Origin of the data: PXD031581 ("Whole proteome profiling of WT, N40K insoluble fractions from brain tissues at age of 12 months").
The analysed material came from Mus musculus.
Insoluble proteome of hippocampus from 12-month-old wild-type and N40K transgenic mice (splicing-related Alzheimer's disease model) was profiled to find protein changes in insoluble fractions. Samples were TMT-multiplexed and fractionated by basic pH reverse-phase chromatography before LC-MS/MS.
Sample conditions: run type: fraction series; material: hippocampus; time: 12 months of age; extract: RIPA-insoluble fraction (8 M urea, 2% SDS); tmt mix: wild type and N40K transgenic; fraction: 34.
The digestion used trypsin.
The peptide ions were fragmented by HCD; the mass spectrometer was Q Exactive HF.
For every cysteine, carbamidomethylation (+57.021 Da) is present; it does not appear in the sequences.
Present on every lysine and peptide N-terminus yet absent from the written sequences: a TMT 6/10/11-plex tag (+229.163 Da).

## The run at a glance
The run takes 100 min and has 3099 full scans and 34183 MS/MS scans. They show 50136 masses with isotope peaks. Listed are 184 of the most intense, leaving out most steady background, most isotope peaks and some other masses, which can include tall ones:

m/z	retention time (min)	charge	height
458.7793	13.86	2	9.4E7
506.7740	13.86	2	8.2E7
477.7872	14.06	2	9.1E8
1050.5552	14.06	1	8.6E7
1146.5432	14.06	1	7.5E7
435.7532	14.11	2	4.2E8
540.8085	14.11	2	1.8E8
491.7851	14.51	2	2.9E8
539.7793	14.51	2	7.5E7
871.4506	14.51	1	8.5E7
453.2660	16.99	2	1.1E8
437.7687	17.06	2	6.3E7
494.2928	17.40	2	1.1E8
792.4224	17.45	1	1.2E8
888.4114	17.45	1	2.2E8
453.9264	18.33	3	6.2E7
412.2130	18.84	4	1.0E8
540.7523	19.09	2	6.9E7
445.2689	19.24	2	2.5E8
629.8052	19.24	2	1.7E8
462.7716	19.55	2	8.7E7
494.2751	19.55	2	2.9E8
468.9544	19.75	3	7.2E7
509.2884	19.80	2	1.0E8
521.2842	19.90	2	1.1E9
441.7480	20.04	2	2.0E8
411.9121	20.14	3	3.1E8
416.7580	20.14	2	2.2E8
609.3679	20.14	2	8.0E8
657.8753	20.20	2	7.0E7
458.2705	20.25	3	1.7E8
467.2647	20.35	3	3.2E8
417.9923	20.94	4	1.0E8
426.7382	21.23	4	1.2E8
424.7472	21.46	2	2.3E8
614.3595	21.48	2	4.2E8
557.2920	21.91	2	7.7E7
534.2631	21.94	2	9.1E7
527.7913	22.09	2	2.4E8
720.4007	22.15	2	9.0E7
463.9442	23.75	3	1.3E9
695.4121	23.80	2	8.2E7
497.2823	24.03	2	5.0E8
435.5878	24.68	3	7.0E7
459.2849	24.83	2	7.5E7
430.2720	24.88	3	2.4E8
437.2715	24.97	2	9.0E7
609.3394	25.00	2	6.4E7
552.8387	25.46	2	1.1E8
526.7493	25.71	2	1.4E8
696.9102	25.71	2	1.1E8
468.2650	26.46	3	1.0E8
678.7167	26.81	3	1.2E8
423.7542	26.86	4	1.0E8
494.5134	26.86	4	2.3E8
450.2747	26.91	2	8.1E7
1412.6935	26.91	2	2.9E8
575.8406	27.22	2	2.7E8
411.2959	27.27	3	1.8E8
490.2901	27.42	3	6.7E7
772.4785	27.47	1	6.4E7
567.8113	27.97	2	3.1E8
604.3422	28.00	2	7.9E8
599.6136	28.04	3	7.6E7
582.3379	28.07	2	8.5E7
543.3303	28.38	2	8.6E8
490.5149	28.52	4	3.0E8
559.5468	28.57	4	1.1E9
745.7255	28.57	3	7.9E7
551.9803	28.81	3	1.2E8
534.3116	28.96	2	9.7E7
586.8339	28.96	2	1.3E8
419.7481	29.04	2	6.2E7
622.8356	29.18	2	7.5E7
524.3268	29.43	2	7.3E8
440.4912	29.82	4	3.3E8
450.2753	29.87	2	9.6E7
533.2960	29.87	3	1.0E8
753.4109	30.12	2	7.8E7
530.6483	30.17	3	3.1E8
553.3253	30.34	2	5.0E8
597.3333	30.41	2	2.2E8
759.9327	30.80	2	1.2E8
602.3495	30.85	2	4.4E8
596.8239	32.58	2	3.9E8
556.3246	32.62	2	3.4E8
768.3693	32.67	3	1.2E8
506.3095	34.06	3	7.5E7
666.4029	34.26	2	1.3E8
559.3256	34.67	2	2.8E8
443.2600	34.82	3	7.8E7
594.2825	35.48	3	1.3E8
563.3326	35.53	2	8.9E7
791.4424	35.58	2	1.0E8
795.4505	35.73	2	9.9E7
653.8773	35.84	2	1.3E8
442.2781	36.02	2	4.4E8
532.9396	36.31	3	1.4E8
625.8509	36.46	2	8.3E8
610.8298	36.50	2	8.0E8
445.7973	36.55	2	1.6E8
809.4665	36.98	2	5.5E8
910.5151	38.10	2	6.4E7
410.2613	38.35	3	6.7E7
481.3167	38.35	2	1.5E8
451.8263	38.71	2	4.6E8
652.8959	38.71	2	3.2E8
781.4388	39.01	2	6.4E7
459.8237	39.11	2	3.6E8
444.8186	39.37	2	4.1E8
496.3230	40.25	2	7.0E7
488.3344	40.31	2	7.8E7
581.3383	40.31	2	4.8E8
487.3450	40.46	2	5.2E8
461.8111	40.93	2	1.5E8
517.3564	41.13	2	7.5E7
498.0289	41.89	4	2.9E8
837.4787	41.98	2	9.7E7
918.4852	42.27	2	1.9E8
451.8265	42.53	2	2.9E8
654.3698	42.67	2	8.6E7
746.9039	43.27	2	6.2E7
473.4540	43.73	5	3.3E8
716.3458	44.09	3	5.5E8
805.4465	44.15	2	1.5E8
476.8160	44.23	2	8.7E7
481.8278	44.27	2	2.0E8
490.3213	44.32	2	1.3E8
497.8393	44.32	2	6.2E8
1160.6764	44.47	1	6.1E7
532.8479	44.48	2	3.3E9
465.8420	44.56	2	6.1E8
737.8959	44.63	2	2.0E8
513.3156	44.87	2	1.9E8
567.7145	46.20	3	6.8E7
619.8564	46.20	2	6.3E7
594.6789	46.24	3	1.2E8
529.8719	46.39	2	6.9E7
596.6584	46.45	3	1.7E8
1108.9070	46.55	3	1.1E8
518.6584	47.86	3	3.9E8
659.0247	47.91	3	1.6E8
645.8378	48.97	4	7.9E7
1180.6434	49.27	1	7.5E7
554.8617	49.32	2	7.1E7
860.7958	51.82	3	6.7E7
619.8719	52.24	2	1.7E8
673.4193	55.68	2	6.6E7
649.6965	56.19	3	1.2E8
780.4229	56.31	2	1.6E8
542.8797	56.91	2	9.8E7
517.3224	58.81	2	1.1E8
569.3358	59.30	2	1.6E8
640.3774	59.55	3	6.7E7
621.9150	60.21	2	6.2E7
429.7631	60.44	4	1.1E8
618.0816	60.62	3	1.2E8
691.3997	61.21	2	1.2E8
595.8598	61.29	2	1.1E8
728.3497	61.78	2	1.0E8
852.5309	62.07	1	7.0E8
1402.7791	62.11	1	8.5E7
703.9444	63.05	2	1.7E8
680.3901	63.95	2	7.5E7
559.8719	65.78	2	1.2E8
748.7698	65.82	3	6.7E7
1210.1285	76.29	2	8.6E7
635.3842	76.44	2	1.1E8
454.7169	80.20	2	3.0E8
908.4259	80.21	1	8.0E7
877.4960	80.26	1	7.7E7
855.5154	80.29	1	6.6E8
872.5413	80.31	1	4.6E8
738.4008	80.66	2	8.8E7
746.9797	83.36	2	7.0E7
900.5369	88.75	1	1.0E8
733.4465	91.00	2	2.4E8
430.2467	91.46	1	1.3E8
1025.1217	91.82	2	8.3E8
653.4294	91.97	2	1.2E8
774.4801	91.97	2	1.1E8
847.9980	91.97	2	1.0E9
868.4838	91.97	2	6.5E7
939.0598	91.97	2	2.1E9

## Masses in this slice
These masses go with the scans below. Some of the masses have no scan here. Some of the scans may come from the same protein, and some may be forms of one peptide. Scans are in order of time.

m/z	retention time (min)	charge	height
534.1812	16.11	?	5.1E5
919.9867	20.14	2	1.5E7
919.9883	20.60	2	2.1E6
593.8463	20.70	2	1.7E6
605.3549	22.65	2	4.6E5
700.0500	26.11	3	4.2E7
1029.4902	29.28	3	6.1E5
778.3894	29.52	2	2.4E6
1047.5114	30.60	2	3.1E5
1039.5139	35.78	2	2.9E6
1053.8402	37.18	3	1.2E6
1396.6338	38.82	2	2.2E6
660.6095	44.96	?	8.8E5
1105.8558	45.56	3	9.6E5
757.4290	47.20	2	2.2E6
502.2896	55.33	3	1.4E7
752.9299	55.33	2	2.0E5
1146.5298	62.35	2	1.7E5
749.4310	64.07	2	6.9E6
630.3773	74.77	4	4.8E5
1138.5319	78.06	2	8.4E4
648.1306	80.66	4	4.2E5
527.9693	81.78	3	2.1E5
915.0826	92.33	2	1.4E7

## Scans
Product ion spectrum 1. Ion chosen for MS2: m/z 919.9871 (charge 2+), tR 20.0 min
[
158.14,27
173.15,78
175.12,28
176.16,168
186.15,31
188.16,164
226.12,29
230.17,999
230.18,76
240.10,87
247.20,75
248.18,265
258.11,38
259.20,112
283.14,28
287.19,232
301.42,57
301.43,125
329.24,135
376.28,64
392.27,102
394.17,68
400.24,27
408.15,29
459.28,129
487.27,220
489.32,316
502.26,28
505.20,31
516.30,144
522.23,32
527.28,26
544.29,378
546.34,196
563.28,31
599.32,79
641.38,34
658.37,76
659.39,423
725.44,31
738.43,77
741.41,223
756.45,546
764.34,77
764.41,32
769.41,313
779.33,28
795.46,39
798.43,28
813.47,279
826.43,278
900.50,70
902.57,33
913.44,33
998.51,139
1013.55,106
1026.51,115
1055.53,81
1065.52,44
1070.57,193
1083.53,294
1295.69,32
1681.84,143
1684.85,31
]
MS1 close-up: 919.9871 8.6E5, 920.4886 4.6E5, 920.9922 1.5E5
Best hit: GP[Oxidation]SGPQGP[Oxidation]SGPP[Oxidation]GP[Oxidation]K, high
Ions assigned: 226.12 PQ internal | 230.17 tag ion | 240.10 P[Oxidation]SG-H2O internal | 258.11 P[Oxidation]SG internal | 259.20 a1 | 283.14 GPQ internal | 287.19 b1 | 376.28 y1 | 400.24 b2 | 459.28 a3 | 487.27 b3 | 489.32 y2 | 516.30 a4 | 544.29 b4 | 546.34 y3 | 641.38 y4-H2O | 659.39 y4 | 741.41 a6 | 756.45 y5 | 769.41 b6 | 798.43 a7 | 813.47 y6 | 826.43 b7 | 900.50 y7 | 998.51 a9 | 1013.55 y8 | 1026.51 b9 | 1055.53 a10 | 1065.52 b10-H2O | 1070.57 y9 | 1083.53 b10 | 1295.69 y11

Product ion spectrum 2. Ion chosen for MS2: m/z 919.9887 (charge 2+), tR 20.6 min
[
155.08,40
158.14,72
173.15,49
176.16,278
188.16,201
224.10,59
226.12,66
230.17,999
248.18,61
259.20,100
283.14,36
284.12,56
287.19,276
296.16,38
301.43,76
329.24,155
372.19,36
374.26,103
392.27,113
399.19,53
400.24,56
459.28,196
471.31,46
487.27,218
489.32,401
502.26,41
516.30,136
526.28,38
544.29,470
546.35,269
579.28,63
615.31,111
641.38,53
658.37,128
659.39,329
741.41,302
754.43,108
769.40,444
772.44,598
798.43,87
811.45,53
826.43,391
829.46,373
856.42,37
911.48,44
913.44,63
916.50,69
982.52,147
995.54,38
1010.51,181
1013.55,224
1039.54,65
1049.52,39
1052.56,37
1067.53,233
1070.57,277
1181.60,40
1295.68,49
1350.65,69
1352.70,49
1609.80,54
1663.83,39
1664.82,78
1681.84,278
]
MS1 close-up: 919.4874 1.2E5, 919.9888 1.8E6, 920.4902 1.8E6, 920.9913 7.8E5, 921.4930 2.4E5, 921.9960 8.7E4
Same precursor as scan 1. A modification may sit on another residue here, which would move the fragments between the two sites. Shared peaks include that scan's b6, b7, y2, y3, y4, y8, y9 and y11.
Best hit: GP[Oxidation]SGPQGPSGP[Oxidation]P[Oxidation]GP[Oxidation]K, high
Ions assigned: 155.08 GP internal | 226.12 PQ internal | 230.17 tag ion | 259.20 a1 | 283.14 GPQ internal | 284.12 GP[Oxidation]P[Oxidation] internal | 287.19 b1 | 400.24 b2 | 459.28 a3 | 471.31 y2-H2O | 487.27 b3 | 489.32 y2 | 516.30 a4 | 526.28 b4-H2O | 544.29 b4 | 546.35 y3 | 641.38 y4-H2O | 659.39 y4 | 741.41 a6 | 769.40 b6 | 772.44 y5 | 798.43 a7 | 826.43 b7 | 829.46 y6 | 911.48 prec-NH3^2 | 916.50 y7 | 982.52 a9 | 995.54 y8-H2O | 1010.51 b9 | 1013.55 y8 | 1039.54 a10 | 1049.52 b10-H2O | 1052.56 y9-H2O | 1067.53 b10 | 1070.57 y9 | 1181.60 y10-NH3 | 1295.68 y11 | 1350.65 b13 | 1352.70 y12

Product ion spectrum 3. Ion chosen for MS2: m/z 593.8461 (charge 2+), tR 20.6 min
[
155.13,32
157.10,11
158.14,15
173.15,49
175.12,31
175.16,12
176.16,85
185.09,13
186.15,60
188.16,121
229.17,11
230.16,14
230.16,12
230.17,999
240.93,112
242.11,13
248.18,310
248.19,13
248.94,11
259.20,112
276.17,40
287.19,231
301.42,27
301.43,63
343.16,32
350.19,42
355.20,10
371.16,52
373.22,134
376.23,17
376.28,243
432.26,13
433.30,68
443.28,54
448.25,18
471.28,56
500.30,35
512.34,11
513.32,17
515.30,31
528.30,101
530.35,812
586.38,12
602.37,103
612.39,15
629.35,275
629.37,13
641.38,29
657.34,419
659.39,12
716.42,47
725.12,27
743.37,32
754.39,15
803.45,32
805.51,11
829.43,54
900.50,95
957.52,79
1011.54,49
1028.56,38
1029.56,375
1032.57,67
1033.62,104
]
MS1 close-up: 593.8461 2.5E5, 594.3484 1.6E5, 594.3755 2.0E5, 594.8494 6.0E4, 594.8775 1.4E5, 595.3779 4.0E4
Best hit: GPSGEPGK, very high
Ions assigned: 230.17 tag ion | 242.11 PSG internal | 259.20 a1 | 287.19 b1 | 350.19 y5-NH3^2 | 371.16 PSGE internal | 376.28 y1 | 433.30 y2 | 443.28 a3 | 471.28 b3 | 500.30 a4 | 512.34 y3-H2O | 513.32 y3-NH3 | 528.30 b4 | 530.35 y3 | 629.35 a5 | 641.38 y4-H2O | 657.34 b5 | 659.39 y4 | 716.42 y5 | 754.39 b6 | 803.45 y6 | 900.50 y7

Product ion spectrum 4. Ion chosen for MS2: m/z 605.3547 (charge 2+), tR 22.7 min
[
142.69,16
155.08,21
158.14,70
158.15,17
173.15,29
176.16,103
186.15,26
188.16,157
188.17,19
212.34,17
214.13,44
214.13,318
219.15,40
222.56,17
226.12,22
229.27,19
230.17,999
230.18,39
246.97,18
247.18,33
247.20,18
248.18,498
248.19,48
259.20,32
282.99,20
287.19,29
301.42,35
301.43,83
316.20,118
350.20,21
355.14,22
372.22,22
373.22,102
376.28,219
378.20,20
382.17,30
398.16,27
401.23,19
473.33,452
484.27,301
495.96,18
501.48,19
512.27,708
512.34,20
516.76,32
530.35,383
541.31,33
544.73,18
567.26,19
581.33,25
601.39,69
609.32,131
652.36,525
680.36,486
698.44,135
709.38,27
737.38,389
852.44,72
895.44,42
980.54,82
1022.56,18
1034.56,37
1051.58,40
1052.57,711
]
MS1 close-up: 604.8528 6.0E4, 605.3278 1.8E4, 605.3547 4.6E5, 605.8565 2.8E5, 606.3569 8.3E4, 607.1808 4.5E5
Best hit: GD[Dehydrated]AGPAGPK, high
Ions assigned: 226.12 AGP internal | 230.17 tag ion | 259.20 a1 | 287.19 b1 | 376.28 y1 | 473.33 y2 | 484.27 a4 | 512.27 b4 | 512.34 y3-H2O | 530.35 y3 | 581.33 a5 | 601.39 y4 | 609.32 b5 | 652.36 a6 | 680.36 b6 | 698.44 y5 | 709.38 a7 | 737.38 b7

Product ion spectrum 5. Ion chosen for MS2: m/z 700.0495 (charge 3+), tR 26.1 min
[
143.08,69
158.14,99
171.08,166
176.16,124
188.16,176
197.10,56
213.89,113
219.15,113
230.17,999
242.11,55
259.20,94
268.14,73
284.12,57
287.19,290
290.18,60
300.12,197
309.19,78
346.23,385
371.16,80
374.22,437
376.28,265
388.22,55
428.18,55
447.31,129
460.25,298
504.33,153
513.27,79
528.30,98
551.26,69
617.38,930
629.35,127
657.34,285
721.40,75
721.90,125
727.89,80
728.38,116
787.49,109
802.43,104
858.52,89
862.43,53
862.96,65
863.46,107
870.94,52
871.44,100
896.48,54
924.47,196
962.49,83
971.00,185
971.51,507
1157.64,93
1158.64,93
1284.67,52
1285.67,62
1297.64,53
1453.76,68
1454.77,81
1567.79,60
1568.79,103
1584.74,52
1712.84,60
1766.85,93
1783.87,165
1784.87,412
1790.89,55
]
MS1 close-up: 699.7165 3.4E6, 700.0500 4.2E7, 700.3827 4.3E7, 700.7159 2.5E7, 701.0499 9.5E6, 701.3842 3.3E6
Best hit: GSPGEAGRP[Oxidation]GEAGLP[Oxidation]GAK, moderate
Ions assigned: 230.17 tag ion | 242.11 SPG internal | 259.20 a1 | 284.12 PGE internal | 287.19 b1 | 300.12 P[Oxidation]GE internal | 309.19 y4^2 | 346.23 a2 | 371.16 SPGE internal | 374.22 b2 | 376.28 y1 | 428.18 P[Oxidation]GEAG internal | 447.31 y2 | 504.33 y3 | 528.30 b4 | 617.38 y4 | 629.35 a5 | 657.34 b5 | 721.40 y13^2 | 721.90 y13^2 isotope | 728.38 b6 | 787.49 y6 | 858.52 y7 | 862.96 y16^2 | 863.46 y16^2 isotope | 924.47 b8-NH3 | 1157.64 y10 | 1158.64 y10 isotope

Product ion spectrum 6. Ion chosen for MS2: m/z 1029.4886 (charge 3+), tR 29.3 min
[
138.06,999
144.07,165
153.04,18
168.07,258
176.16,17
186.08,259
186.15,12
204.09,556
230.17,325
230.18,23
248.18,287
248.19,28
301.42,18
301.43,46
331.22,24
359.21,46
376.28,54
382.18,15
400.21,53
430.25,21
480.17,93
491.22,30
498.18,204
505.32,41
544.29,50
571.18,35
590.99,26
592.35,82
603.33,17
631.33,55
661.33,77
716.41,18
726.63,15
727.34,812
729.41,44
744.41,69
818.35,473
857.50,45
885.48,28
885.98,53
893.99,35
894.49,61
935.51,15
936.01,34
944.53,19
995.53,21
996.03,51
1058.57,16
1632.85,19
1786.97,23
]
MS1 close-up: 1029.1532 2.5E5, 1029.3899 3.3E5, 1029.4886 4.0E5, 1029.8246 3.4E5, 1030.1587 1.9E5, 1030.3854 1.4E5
Best hit: EANSLLSN[Glycan:HexNAc4Hex3]HSEK selected as M+1, high
Ions assigned: 138.06 ox HexNAc fragment | 144.07 ox HexNAc fragment | 168.07 ox HexNAc-2H2O | 186.08 ox HexNAc-H2O | 204.09 ox HexNAc | 230.17 tag ion | 331.22 a1 | 359.21 b1 | 376.28 y1 | 430.25 b2 | 505.32 y2 | 544.29 b3 | 592.35 y3 | 603.33 a4 | 631.33 b4 | 716.41 a5 | 729.41 y4 | 744.41 b5 | 857.50 b6 | 893.99 Y0^2 | 894.49 Y0^2 isotope | 944.53 b7 | 995.53 Y1^2 | 996.03 Y1^2 isotope | 1058.57 b8 | 1786.97 Y0

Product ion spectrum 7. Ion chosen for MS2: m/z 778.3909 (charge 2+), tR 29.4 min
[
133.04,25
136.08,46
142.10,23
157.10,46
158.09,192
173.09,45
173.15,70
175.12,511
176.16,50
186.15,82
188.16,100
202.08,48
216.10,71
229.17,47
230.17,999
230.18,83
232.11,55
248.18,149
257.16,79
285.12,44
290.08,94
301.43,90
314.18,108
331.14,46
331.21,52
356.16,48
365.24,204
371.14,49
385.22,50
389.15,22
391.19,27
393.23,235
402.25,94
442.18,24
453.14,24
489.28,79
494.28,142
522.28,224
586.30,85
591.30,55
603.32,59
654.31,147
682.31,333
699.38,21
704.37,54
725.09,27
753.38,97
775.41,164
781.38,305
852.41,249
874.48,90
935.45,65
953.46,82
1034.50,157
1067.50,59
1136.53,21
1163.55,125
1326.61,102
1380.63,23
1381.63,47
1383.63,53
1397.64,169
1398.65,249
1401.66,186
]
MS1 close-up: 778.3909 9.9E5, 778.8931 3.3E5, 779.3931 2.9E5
Best hit: YECVATNSAGVR, very high
Ions assigned: 133.04 C(cam) immonium | 136.08 Y immonium | 157.10 GV internal | 158.09 y1-NH3 | 173.09 AT internal | 175.12 y1 | 202.08 NS internal | 216.10 TN internal | 230.17 tag ion | 257.16 y2-NH3 | 290.08 EC internal | 314.18 y3-NH3 | 331.14 CVA internal | 331.21 y3 | 365.24 a1 | 371.14 ECV-H2O internal | 385.22 y4-NH3 | 389.15 ECV internal | 393.23 b1 | 402.25 y4 | 489.28 y5 | 494.28 a2 | 522.28 b2 | 586.30 y6-NH3 | 603.32 y6 | 654.31 a3 | 682.31 b3 | 704.37 y7 | 753.38 a4 | 775.41 y8 | 781.38 b4 | 852.41 b5 | 874.48 y9 | 935.45 b6-H2O | 953.46 b6 | 1034.50 y10 | 1067.50 b7 | 1136.53 b8-H2O | 1163.55 y11

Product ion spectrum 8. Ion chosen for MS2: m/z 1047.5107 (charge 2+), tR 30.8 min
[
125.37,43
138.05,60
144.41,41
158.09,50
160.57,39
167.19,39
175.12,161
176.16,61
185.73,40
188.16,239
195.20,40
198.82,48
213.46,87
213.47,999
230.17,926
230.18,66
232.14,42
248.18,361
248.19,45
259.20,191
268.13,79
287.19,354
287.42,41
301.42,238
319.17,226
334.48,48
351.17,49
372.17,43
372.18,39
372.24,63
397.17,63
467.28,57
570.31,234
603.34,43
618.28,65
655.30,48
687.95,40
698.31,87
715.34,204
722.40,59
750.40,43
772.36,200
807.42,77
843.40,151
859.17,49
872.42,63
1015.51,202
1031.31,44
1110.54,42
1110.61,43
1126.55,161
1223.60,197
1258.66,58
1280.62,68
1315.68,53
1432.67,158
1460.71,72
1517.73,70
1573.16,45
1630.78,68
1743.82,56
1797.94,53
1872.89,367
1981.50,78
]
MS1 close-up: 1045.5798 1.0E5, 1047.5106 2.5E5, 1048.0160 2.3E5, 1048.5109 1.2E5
Best hit: GP[Oxidation]P[Oxidation]GPM[Oxidation]GPP[Oxidation]GLAGPP[Oxidation]GESGR, moderate; GP[Oxidation]P[Oxidation]GP[Oxidation]MGPP[Oxidation]GLAGPP[Oxidation]GESGR, very low
Ions assigned for the leading candidate: 158.09 y1-NH3 | 175.12 y1 | 230.17 tag ion | 232.14 y2 | 259.20 a1 | 268.13 P[Oxidation]GP internal | 287.19 b1 | 319.17 y3 | 372.24 a2 | 397.17 PP[Oxidation]GE internal | 570.31 b4 | 618.28 y6 | 698.31 y7-NH3 | 715.34 y7 | 750.40 b6-CH4SO | 772.36 y8 | 807.42 b7-CH4SO | 843.40 y9 | 1015.51 prec-CH4SO^2 | 1126.55 y12 | 1223.60 y13 | 1258.66 b12-CH4SO | 1280.62 y14 | 1315.68 b13-CH4SO | 1460.71 y16-CH4SO | 1517.73 y17-CH4SO | 1630.78 y18-CH4SO | 1743.82 y19-CH4SO

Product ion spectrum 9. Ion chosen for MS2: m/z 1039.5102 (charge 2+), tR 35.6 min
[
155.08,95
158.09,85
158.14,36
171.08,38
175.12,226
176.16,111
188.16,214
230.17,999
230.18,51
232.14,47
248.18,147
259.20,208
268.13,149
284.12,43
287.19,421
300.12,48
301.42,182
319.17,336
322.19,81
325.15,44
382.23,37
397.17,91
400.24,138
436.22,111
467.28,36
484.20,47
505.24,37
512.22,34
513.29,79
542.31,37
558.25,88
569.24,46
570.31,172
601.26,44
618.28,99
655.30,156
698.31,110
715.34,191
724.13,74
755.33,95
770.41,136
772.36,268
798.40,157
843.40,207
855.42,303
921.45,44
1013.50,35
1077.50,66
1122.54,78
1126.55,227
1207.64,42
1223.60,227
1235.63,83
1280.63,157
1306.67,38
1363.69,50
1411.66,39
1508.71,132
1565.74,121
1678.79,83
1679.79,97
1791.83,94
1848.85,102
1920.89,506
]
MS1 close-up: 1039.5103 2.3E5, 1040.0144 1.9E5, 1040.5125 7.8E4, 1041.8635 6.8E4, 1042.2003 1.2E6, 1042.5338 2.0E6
Best hit: GP[Oxidation]P[Oxidation]GPMGPP[Oxidation]GLAGPP[Oxidation]GESGR, high
Ions assigned: 155.08 GP internal | 158.09 y1-NH3 | 171.08 P[Oxidation]G internal | 175.12 y1 | 230.17 tag ion | 232.14 y2 | 259.20 a1 | 268.13 P[Oxidation]GP internal | 284.12 P[Oxidation]P[Oxidation]G internal | 287.19 b1 | 300.12 P[Oxidation]GE internal | 319.17 y3 | 325.15 GPP[Oxidation]G internal | 382.23 b2-H2O | 397.17 PP[Oxidation]GE internal | 400.24 b2 | 484.20 PP[Oxidation]GES internal | 505.24 y5 | 512.22 P[Oxidation]P[Oxidation]GPM internal | 513.29 b3 | 542.31 a4 | 569.24 P[Oxidation]P[Oxidation]GPMG internal | 570.31 b4 | 601.26 y6-NH3 | 618.28 y6 | 698.31 y7-NH3 | 715.34 y7 | 755.33 y8-NH3 | 770.41 a6 | 772.36 y8 | 798.40 b6 | 843.40 y9 | 855.42 b7 | 1013.50 y11 | 1122.54 b10 | 1126.55 y12 | 1207.64 a11 | 1223.60 y13 | 1235.63 b11 | 1280.63 y14 | 1306.67 b12 | 1363.69 b13 | 1411.66 y15 | 1508.71 y16 | 1565.74 y17 | 1678.79 y18 | 1679.79 y18 isotope | 1791.83 y19

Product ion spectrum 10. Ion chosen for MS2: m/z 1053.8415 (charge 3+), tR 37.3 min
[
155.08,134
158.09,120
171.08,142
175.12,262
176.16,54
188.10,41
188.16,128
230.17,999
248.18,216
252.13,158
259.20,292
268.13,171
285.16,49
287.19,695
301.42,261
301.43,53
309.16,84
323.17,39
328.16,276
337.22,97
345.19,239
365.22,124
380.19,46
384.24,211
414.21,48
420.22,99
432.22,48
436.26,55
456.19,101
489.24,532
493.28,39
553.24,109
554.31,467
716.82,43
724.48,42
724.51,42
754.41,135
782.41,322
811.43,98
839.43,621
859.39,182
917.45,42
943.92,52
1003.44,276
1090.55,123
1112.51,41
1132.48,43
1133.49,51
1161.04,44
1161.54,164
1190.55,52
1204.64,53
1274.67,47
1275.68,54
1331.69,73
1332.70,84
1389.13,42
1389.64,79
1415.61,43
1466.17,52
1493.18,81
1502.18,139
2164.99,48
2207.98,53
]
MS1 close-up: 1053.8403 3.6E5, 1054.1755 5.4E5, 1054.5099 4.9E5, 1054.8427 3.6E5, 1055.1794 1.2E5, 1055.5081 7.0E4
Best hit: GPP[Oxidation]GPMGPPGLAGPP[Oxidation]GESGREGSP[Oxidation]GAEGSP[Oxidation]GR, moderate
Ions assigned: 155.08 GP internal | 158.09 y1-NH3 | 171.08 P[Oxidation]G internal | 175.12 y1 | 230.17 tag ion | 252.13 GPP internal | 259.20 a1 | 268.13 PP[Oxidation]G internal | 287.19 b1 | 309.16 GPPG internal | 328.16 y3-NH3 | 345.19 y3 | 365.22 PPGL internal | 384.24 b2 | 414.21 y4-H2O | 432.22 y4 | 436.26 PPGLA internal | 456.19 P[Oxidation]GPMG internal | 489.24 y5 | 493.28 PPGLAG internal | 553.24 PP[Oxidation]GPMG internal | 554.31 b4 | 716.82 y15^2 | 754.41 a6 | 782.41 b6 | 811.43 a7 | 839.43 b7 | 859.39 y9 | 1003.44 y11 | 1090.55 b10 | 1112.51 y24^2 | 1132.48 y12 | 1133.49 y12 isotope | 1161.04 y25^2 | 1274.67 b12 | 1275.68 b12 isotope | 1331.69 b13 | 1332.70 b13 isotope | 1415.61 y15-NH3

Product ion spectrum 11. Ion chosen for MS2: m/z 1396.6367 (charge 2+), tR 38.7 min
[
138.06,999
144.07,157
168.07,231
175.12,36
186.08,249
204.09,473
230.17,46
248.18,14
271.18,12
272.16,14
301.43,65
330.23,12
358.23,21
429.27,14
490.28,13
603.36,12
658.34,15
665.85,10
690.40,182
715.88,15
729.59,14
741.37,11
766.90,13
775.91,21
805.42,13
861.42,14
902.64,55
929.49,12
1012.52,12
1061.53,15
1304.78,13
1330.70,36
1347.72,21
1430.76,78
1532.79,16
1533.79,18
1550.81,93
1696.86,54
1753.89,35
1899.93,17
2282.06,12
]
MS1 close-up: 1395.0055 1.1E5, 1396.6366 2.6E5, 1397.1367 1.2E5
Best hit: QAN[Glycan:HexNAc4Hex3Fuc1]DSLAMLR, high
Ions assigned: 138.06 ox HexNAc fragment | 144.07 ox HexNAc fragment | 168.07 ox HexNAc-2H2O | 175.12 y1 | 186.08 ox HexNAc-H2O | 204.09 ox HexNAc | 230.17 tag ion | 271.18 y2-NH3 | 272.16 SLA internal | 330.23 a1 | 358.23 b1 | 429.27 b2 | 490.28 y4 | 603.36 y5 | 658.34 b4 | 690.40 y6 | 775.91 Y1^2 | 805.42 y7 | 929.49 b7 | 1347.72 Y0 | 1550.81 Y1 | 1696.86 Y1+Fuc | 1753.89 Y2 | 1899.93 Y2+Fuc

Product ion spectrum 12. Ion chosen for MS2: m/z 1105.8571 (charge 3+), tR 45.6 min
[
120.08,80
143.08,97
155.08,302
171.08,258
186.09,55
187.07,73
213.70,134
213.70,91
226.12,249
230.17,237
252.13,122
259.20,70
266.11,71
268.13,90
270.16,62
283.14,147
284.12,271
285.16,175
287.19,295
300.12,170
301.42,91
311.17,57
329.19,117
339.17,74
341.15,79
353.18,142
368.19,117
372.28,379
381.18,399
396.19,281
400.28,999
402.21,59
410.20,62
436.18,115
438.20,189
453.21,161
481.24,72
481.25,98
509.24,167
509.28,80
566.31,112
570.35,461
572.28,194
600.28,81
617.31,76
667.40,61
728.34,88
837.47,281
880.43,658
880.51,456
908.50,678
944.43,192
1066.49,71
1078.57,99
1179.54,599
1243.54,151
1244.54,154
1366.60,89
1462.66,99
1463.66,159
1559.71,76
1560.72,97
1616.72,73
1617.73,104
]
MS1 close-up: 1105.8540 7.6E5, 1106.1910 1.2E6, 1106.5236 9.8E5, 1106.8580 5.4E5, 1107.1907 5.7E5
Best hit: GLP[Oxidation]GPP[Oxidation]GAP[Oxidation]GPQGFQGPPGEP[Oxidation]GEP[Oxidation]GGSGPM[Oxidation]GPR, very low; GLP[Oxidation]GPP[Oxidation]GAP[Oxidation]GPQGFQGPPGEP[Oxidation]GEP[Oxidation]GGSGP[Oxidation]MGPR, very low
Ions assigned for the leading candidate: 120.08 F immonium | 230.17 tag ion | 252.13 GPP internal | 259.20 a1 | 266.11 PGE-H2O internal | 268.13 P[Oxidation]GP internal | 283.14 GPQ internal | 284.12 PGE internal | 287.19 b1 | 300.12 GEP[Oxidation] internal | 329.19 y3 | 339.17 PP[Oxidation]GA internal | 372.28 a2 | 381.18 P[Oxidation]GPP[Oxidation] internal | 396.19 P[Oxidation]GPQ internal | 400.28 b2 | 438.20 P[Oxidation]GPP[Oxidation]G internal | 453.21 P[Oxidation]GPQG internal | 509.24 P[Oxidation]GPP[Oxidation]GA internal | 509.28 y5-CH4SO | 566.31 y6-CH4SO | 570.35 b4 | 600.28 P[Oxidation]GPQGF internal | 667.40 b5 | 837.47 b7 | 880.43 y10-CH4SO | 880.51 a8 | 908.50 b8 | 944.43 y10 | 1066.49 y12-CH4SO | 1078.57 b10 | 1179.54 y13-CH4SO | 1243.54 y13 | 1244.54 y13 isotope | 1462.66 y16-CH4SO | 1463.66 y16-CH4SO isotope | 1559.71 y17-CH4SO | 1560.72 y17-CH4SO isotope | 1616.72 y18-CH4SO | 1617.73 y18-CH4SO isotope

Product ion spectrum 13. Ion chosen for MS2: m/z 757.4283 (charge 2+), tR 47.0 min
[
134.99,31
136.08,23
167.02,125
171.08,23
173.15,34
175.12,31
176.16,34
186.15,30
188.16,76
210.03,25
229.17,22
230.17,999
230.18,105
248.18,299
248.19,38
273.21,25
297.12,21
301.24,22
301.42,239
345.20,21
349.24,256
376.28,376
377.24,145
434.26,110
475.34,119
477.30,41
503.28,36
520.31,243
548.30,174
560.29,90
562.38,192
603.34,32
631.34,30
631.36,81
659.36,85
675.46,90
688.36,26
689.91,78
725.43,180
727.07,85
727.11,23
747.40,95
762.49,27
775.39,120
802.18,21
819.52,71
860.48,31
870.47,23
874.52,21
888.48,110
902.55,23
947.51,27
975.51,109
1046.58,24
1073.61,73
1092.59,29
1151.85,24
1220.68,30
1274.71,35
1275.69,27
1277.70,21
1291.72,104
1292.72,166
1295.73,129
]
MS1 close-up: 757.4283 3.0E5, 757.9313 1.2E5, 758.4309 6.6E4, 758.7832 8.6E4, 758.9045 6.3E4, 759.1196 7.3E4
Best hit: FGNM[Oxidation]GSLSVK, very high
Ions assigned: 230.17 tag ion | 349.24 a1 | 376.28 y1 | 377.24 b1 | 434.26 b2 | 475.34 y2 | 520.31 a3 | 548.30 b3 | 562.38 y3 | 631.34 b4-CH4SO | 675.46 y4 | 688.36 b5-CH4SO | 725.43 prec-CH4SO^2 | 762.49 y5 | 775.39 b6-CH4SO | 819.52 y6 | 888.48 b7-CH4SO | 902.55 y7-CH4SO | 975.51 b8-CH4SO | 1073.61 y9-CH4SO

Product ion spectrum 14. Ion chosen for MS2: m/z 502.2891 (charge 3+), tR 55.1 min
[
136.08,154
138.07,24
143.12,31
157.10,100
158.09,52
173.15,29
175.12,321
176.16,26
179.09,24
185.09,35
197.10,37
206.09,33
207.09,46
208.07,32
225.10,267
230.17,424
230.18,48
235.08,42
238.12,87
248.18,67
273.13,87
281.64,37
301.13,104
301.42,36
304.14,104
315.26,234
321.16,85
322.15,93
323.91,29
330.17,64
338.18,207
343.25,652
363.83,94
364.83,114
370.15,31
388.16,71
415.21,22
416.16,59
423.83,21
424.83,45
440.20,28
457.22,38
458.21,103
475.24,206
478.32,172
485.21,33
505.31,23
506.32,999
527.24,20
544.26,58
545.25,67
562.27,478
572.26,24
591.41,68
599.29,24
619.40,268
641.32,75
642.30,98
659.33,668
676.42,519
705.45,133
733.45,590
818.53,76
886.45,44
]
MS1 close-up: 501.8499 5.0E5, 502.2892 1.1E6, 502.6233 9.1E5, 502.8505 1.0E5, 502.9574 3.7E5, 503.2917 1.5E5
Best hit: LYLGGLPSHYR, very high
Ions assigned: 136.08 Y immonium | 157.10 PS-CO internal | 158.09 y1-NH3 | 175.12 y1 | 185.09 PS internal | 197.10 SH-CO internal | 207.09 SH-H2O internal | 225.10 SH internal | 230.17 tag ion | 238.12 y3^2 | 273.13 HY-CO internal | 281.64 y4^2 | 301.13 HY internal | 304.14 PSH-H2O internal | 315.26 a1 | 321.16 y2-NH3 | 322.15 PSH internal | 330.17 y5^2 | 338.18 y2 | 343.25 b1 | 370.15 SHY-H2O internal | 388.16 SHY internal | 458.21 y3-NH3 | 475.24 y3 | 478.32 a2 | 485.21 PSHY internal | 506.32 b2 | 544.26 y4-H2O | 545.25 y4-NH3 | 562.27 y4 | 591.41 a3 | 619.40 b3 | 641.32 y5-H2O | 642.30 y5-NH3 | 659.33 y5 | 676.42 b4 | 705.45 a5 | 733.45 b5 | 886.45 y8

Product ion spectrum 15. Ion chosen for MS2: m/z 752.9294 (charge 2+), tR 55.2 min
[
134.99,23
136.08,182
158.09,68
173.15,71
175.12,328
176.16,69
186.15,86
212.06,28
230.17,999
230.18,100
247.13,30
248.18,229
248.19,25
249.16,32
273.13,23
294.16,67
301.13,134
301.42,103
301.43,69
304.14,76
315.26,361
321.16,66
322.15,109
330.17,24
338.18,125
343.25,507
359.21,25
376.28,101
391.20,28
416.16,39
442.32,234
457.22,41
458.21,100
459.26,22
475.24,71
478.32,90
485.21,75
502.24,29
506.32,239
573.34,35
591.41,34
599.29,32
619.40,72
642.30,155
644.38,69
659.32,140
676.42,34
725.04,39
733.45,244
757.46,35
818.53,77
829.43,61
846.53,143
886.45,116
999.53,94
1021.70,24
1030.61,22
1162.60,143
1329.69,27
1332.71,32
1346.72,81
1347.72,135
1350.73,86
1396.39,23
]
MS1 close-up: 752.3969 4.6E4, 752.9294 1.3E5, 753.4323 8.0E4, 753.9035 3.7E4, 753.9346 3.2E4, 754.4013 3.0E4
Same neutral mass as scan 14, in a different charge state and at about the same time. The peaks in common include scan 14's b4, b5, y1, y2, y3, y5, y5^2 and y8.
Best hit: LYLGGLPSHYR, very high
Ions assigned: 136.08 Y immonium | 158.09 y1-NH3 | 175.12 y1 | 230.17 tag ion | 273.13 HY-CO internal | 301.13 HY internal | 304.14 PSH-H2O internal | 315.26 a1 | 321.16 y2-NH3 | 322.15 PSH internal | 330.17 y5^2 | 338.18 y2 | 343.25 b1 | 391.20 YLGG internal | 458.21 y3-NH3 | 475.24 y3 | 478.32 a2 | 485.21 PSHY internal | 506.32 b2 | 591.41 a3 | 619.40 b3 | 642.30 y5-NH3 | 659.32 y5 | 676.42 b4 | 733.45 b5 | 818.53 a6 | 829.43 y7 | 846.53 b6 | 886.45 y8 | 999.53 y9 | 1030.61 b8 | 1162.60 y10

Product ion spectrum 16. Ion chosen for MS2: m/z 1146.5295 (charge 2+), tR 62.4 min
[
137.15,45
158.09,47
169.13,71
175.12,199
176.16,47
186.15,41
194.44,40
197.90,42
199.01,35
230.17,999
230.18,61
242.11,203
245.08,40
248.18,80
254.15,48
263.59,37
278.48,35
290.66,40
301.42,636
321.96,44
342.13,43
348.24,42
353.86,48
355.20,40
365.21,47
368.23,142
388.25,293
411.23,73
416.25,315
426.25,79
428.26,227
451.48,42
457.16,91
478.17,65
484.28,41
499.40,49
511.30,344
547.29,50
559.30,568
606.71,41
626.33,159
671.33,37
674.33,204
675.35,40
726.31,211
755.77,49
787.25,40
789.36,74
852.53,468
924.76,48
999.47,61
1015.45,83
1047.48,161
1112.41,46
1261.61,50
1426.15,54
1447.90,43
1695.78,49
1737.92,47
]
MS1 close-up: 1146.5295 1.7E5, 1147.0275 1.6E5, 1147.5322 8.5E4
Best hit: WMQGAEDLTP[Oxidation]EDDMPVGR, high
Ions assigned: 158.09 y1-NH3 | 175.12 y1 | 230.17 tag ion | 254.15 PVG internal | 388.25 a1 | 411.23 y4-NH3 | 416.25 b1 | 428.26 y4 | 547.29 b2 | 559.30 y5 | 674.33 y6 | 675.35 b3 | 789.36 y7 | 1047.48 b7 | 1261.61 b9

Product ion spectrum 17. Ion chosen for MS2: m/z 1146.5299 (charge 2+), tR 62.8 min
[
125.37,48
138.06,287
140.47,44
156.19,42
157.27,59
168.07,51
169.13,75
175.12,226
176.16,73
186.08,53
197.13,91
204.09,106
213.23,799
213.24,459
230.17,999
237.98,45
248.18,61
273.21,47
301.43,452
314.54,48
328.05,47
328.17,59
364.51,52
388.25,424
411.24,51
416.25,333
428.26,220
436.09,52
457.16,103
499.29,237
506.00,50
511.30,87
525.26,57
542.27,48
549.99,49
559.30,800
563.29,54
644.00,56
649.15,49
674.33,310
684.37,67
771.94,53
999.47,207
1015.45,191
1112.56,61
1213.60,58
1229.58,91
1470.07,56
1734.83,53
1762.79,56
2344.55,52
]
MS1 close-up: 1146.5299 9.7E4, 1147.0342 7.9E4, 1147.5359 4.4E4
The same precursor as scan 16 and at about the same time. A modification may sit on another residue here, which would move the fragments between the two sites. Shared peaks include that scan's b1, y1, y4, y5 and y6.
Best hit: WM[Oxidation]QGAEDLTPEDDMPVGR, high
Ions assigned: 175.12 y1 | 230.17 tag ion | 328.17 MPV internal | 388.25 a1 | 411.24 y4-NH3 | 416.25 b1 | 428.26 y4 | 457.16 PEDD internal | 499.29 b2-CH4SO | 542.27 y5-NH3 | 559.30 y5 | 563.29 b2 | 674.33 y6 | 684.37 b4-CH4SO | 999.47 b7-CH4SO | 1015.45 y9 | 1112.56 b8-CH4SO | 1213.60 b9-CH4SO | 1229.58 y11

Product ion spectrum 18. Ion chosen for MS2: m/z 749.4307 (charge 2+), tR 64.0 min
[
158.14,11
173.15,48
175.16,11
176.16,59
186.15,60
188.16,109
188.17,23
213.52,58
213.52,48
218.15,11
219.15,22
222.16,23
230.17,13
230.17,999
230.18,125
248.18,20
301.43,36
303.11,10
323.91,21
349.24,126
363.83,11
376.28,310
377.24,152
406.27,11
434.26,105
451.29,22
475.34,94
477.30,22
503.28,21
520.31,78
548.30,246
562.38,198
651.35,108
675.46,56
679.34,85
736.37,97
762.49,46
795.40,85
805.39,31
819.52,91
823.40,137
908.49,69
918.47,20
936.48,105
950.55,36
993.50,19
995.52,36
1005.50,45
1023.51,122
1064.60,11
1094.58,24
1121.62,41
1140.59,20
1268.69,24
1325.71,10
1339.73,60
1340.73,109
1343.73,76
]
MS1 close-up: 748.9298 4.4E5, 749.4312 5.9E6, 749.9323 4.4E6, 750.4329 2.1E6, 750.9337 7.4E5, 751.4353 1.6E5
Relative to scan 13, the neutral mass is about 16.00 Da lighter. Shared peaks include scan 13's b2, b3, y1, y2, y3, y4, y5 and y6.
Best hit: FGNMGSLSVK, very high
Ions assigned: 230.17 tag ion | 303.11 GNM internal | 349.24 a1 | 376.28 y1 | 377.24 b1 | 406.27 a2 | 434.26 b2 | 475.34 y2 | 520.31 a3 | 548.30 b3 | 562.38 y3 | 651.35 a4 | 675.46 y4 | 679.34 b4 | 736.37 b5 | 762.49 y5 | 795.40 a6 | 805.39 b6-H2O | 819.52 y6 | 823.40 b6 | 908.49 a7 | 918.47 b7-H2O | 936.48 b7 | 950.55 y7 | 995.52 a8 | 1005.50 b8-H2O | 1023.51 b8 | 1064.60 y8 | 1121.62 y9

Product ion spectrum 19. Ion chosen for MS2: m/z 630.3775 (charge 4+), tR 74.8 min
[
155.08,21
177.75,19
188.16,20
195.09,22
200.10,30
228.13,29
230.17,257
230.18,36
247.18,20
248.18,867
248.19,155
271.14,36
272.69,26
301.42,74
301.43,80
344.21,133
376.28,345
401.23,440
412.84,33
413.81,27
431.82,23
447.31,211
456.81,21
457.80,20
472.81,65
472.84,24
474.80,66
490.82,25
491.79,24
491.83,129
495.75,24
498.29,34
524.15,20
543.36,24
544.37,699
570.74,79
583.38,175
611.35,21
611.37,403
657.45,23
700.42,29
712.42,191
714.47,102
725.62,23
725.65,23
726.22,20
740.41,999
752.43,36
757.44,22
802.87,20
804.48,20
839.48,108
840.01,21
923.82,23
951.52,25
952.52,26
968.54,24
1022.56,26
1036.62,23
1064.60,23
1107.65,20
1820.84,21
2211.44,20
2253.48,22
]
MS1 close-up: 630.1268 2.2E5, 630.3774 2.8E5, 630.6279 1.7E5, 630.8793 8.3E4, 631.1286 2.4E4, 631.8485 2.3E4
Best hit: no peptide assigned

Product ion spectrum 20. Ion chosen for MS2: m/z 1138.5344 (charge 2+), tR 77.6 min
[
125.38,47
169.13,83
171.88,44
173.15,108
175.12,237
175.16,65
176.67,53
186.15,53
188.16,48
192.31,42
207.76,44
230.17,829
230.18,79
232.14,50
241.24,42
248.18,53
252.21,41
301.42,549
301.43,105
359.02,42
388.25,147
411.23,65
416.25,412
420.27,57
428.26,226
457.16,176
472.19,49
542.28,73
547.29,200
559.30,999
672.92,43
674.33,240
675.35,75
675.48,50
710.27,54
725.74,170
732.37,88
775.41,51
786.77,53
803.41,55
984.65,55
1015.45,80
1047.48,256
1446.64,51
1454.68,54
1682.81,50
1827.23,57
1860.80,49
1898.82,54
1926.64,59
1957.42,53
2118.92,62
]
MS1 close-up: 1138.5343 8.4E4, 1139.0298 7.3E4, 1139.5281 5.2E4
Against scan 16, the neutral mass is about 15.99 Da lighter. The peaks in common include scan 16's b1, b2, b3, b7, y1, y4, y5 and y6.
Best hit: WMQGAEDLTPEDDMPVGR, very high
Ions assigned: 175.12 y1 | 230.17 tag ion | 232.14 y2 | 388.25 a1 | 411.23 y4-NH3 | 416.25 b1 | 428.26 y4 | 457.16 PEDD internal | 542.28 y5-NH3 | 547.29 b2 | 559.30 y5 | 674.33 y6 | 675.35 b3 | 732.37 b4 | 775.41 a5 | 803.41 b5 | 1015.45 y9 | 1047.48 b7 | 1860.80 y17

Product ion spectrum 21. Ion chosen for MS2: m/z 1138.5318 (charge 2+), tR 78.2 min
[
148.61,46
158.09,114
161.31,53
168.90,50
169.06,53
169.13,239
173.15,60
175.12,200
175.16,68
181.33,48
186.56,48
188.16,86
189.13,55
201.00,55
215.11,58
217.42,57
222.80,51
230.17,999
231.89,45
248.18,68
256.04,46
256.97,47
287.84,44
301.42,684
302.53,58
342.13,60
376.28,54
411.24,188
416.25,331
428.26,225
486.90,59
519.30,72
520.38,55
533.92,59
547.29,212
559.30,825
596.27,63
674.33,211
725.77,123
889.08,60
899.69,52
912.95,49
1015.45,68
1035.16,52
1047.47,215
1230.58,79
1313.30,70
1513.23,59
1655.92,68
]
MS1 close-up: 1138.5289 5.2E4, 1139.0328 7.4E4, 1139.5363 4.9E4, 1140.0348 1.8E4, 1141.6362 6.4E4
The same precursor as scan 20. Shared peaks include that scan's b1, b2, b7, y1, y4, y5, y6 and y9.
Best hit: WMQGAEDLTPEDDMPVGR, high
Ions assigned: 158.09 y1-NH3 | 175.12 y1 | 215.11 y2-NH3 | 230.17 tag ion | 342.13 PED internal | 411.24 y4-NH3 | 416.25 b1 | 428.26 y4 | 519.30 a2 | 547.29 b2 | 559.30 y5 | 674.33 y6 | 1015.45 y9 | 1047.47 b7

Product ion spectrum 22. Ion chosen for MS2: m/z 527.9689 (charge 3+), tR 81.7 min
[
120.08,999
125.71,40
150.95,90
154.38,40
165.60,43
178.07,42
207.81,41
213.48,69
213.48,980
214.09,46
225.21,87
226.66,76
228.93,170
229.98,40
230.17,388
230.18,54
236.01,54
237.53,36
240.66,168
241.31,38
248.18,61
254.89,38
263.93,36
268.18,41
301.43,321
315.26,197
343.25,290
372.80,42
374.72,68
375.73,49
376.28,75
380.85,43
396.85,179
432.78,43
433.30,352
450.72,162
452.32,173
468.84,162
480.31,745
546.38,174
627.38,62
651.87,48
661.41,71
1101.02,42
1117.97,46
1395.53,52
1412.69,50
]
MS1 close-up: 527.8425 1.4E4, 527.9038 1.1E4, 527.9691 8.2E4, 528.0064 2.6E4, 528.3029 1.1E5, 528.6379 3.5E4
Best hit: LHFM[Oxidation]FDLGK, very high
Ions assigned: 120.08 F immonium | 230.17 tag ion | 240.66 b2^2 | 315.26 a1 | 343.25 b1 | 376.28 y1 | 433.30 y2 | 452.32 a2 | 480.31 b2 | 546.38 y3 | 627.38 b3 | 661.41 y4

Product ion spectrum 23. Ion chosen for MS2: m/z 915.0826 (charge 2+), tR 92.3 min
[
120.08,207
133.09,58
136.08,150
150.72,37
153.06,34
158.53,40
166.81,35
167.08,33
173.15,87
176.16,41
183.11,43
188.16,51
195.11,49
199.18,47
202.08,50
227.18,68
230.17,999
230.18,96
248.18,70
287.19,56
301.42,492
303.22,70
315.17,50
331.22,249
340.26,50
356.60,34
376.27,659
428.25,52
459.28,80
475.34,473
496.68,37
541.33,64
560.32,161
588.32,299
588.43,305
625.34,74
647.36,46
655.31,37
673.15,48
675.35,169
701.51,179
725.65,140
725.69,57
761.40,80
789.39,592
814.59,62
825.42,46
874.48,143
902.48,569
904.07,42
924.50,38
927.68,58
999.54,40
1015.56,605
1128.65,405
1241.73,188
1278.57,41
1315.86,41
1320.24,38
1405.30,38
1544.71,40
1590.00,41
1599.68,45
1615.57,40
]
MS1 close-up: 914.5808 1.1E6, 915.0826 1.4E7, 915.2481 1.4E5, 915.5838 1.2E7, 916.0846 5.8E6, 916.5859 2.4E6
Best hit: TQESNLLLLLVK, very high
Ions assigned: 199.18 LL-CO internal | 202.08 SN internal | 227.18 LL internal | 230.17 tag ion | 303.22 a1 | 315.17 SNL internal | 331.22 b1 | 340.26 LLL internal | 376.27 y1 | 428.25 SNLL internal | 459.28 b2 | 475.34 y2 | 560.32 a3 | 588.32 b3 | 588.43 y3 | 647.36 a4 | 675.35 b4 | 701.51 y4 | 761.40 a5 | 789.39 b5 | 814.59 y5 | 874.48 a6 | 902.48 b6 | 927.68 y6 | 1015.56 b7 | 1128.65 b8 | 1241.73 b9

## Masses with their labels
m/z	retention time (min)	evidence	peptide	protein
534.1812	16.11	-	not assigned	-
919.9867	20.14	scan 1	GP[Oxidation]SGPQGP[Oxidation]SGPP[Oxidation]GP[Oxidation]K	Col1a1
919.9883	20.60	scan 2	GP[Oxidation]SGPQGPSGP[Oxidation]P[Oxidation]GP[Oxidation]K	Col1a1
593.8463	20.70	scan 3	GPSGEPGK	Col1a1 (or a close relative)
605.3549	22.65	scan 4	GD[Dehydrated]AGPAGPK	Col1a1
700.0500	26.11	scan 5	GSPGEAGRP[Oxidation]GEAGLP[Oxidation]GAK (uncertain)	Col1a1, if the peptide is right
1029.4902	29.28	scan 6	EANSLLSN[Glycan:HexNAc4Hex3]HSEK selected as M+1	Lama1
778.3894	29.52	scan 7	YECVATNSAGVR	Ptprs
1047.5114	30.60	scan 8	GP[Oxidation]P[Oxidation]GPM[Oxidation]GPP[Oxidation]GLAGPP[Oxidation]GESGR (uncertain)	Col1a1, if the peptide is right
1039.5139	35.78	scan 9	GP[Oxidation]P[Oxidation]GPMGPP[Oxidation]GLAGPP[Oxidation]GESGR	Col1a1
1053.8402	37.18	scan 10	GPP[Oxidation]GPMGPPGLAGPP[Oxidation]GESGREGSP[Oxidation]GAEGSP[Oxidation]GR (uncertain)	Col1a1, if the peptide is right
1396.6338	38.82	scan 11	QAN[Glycan:HexNAc4Hex3Fuc1]DSLAMLR	Lama1
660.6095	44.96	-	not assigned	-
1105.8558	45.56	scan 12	GLP[Oxidation]GPP[Oxidation]GAP[Oxidation]GPQGFQGPPGEP[Oxidation]GEP[Oxidation]GGSGPM[Oxidation]GPR (only a guess)	Col1a1, if the peptide is right
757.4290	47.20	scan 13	FGNM[Oxidation]GSLSVK	Lama1
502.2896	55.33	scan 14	LYLGGLPSHYR	Lama1
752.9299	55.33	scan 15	LYLGGLPSHYR	Lama1
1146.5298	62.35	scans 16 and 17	WMQGAEDLTP[Oxidation]EDDMPVGR	Ptprs
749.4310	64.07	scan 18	FGNMGSLSVK	Lama1
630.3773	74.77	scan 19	not assigned	-
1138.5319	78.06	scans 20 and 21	WMQGAEDLTPEDDMPVGR	Ptprs
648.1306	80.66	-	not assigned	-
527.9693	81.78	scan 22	LHFM[Oxidation]FDLGK	Lama1
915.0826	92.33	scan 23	TQESNLLLLLVK	Lama1

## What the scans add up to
- Scans 1, 2, 3, 4 and 9: 4 peptides of Collagen alpha-1(I) chain (Col1a1, P11087). These scans cover residues 267-275, 405-419, 966-973 and 984-1003 of its 1453 residues. 1 of the peptides could also come from a close relative. Scans 5, 8, 10 and 12 may belong here too.
- Scans 6, 11, 13, 14, 15, 18, 22 and 23: 6 peptides of Laminin subunit alpha-1 (Lama1, P19137). These scans cover residues 1756-1767, 1782-1793, 1996-2005, 2216-2225, 2781-2789 and 2844-2854 of its 3083 residues.
- Scans 7, 16, 17, 20 and 21: 2 peptides of Receptor-type tyrosine-protein phosphatase S (Ptprs, B0V2N1). These scans cover residues 205-216 and 265-282 of its 1907 residues.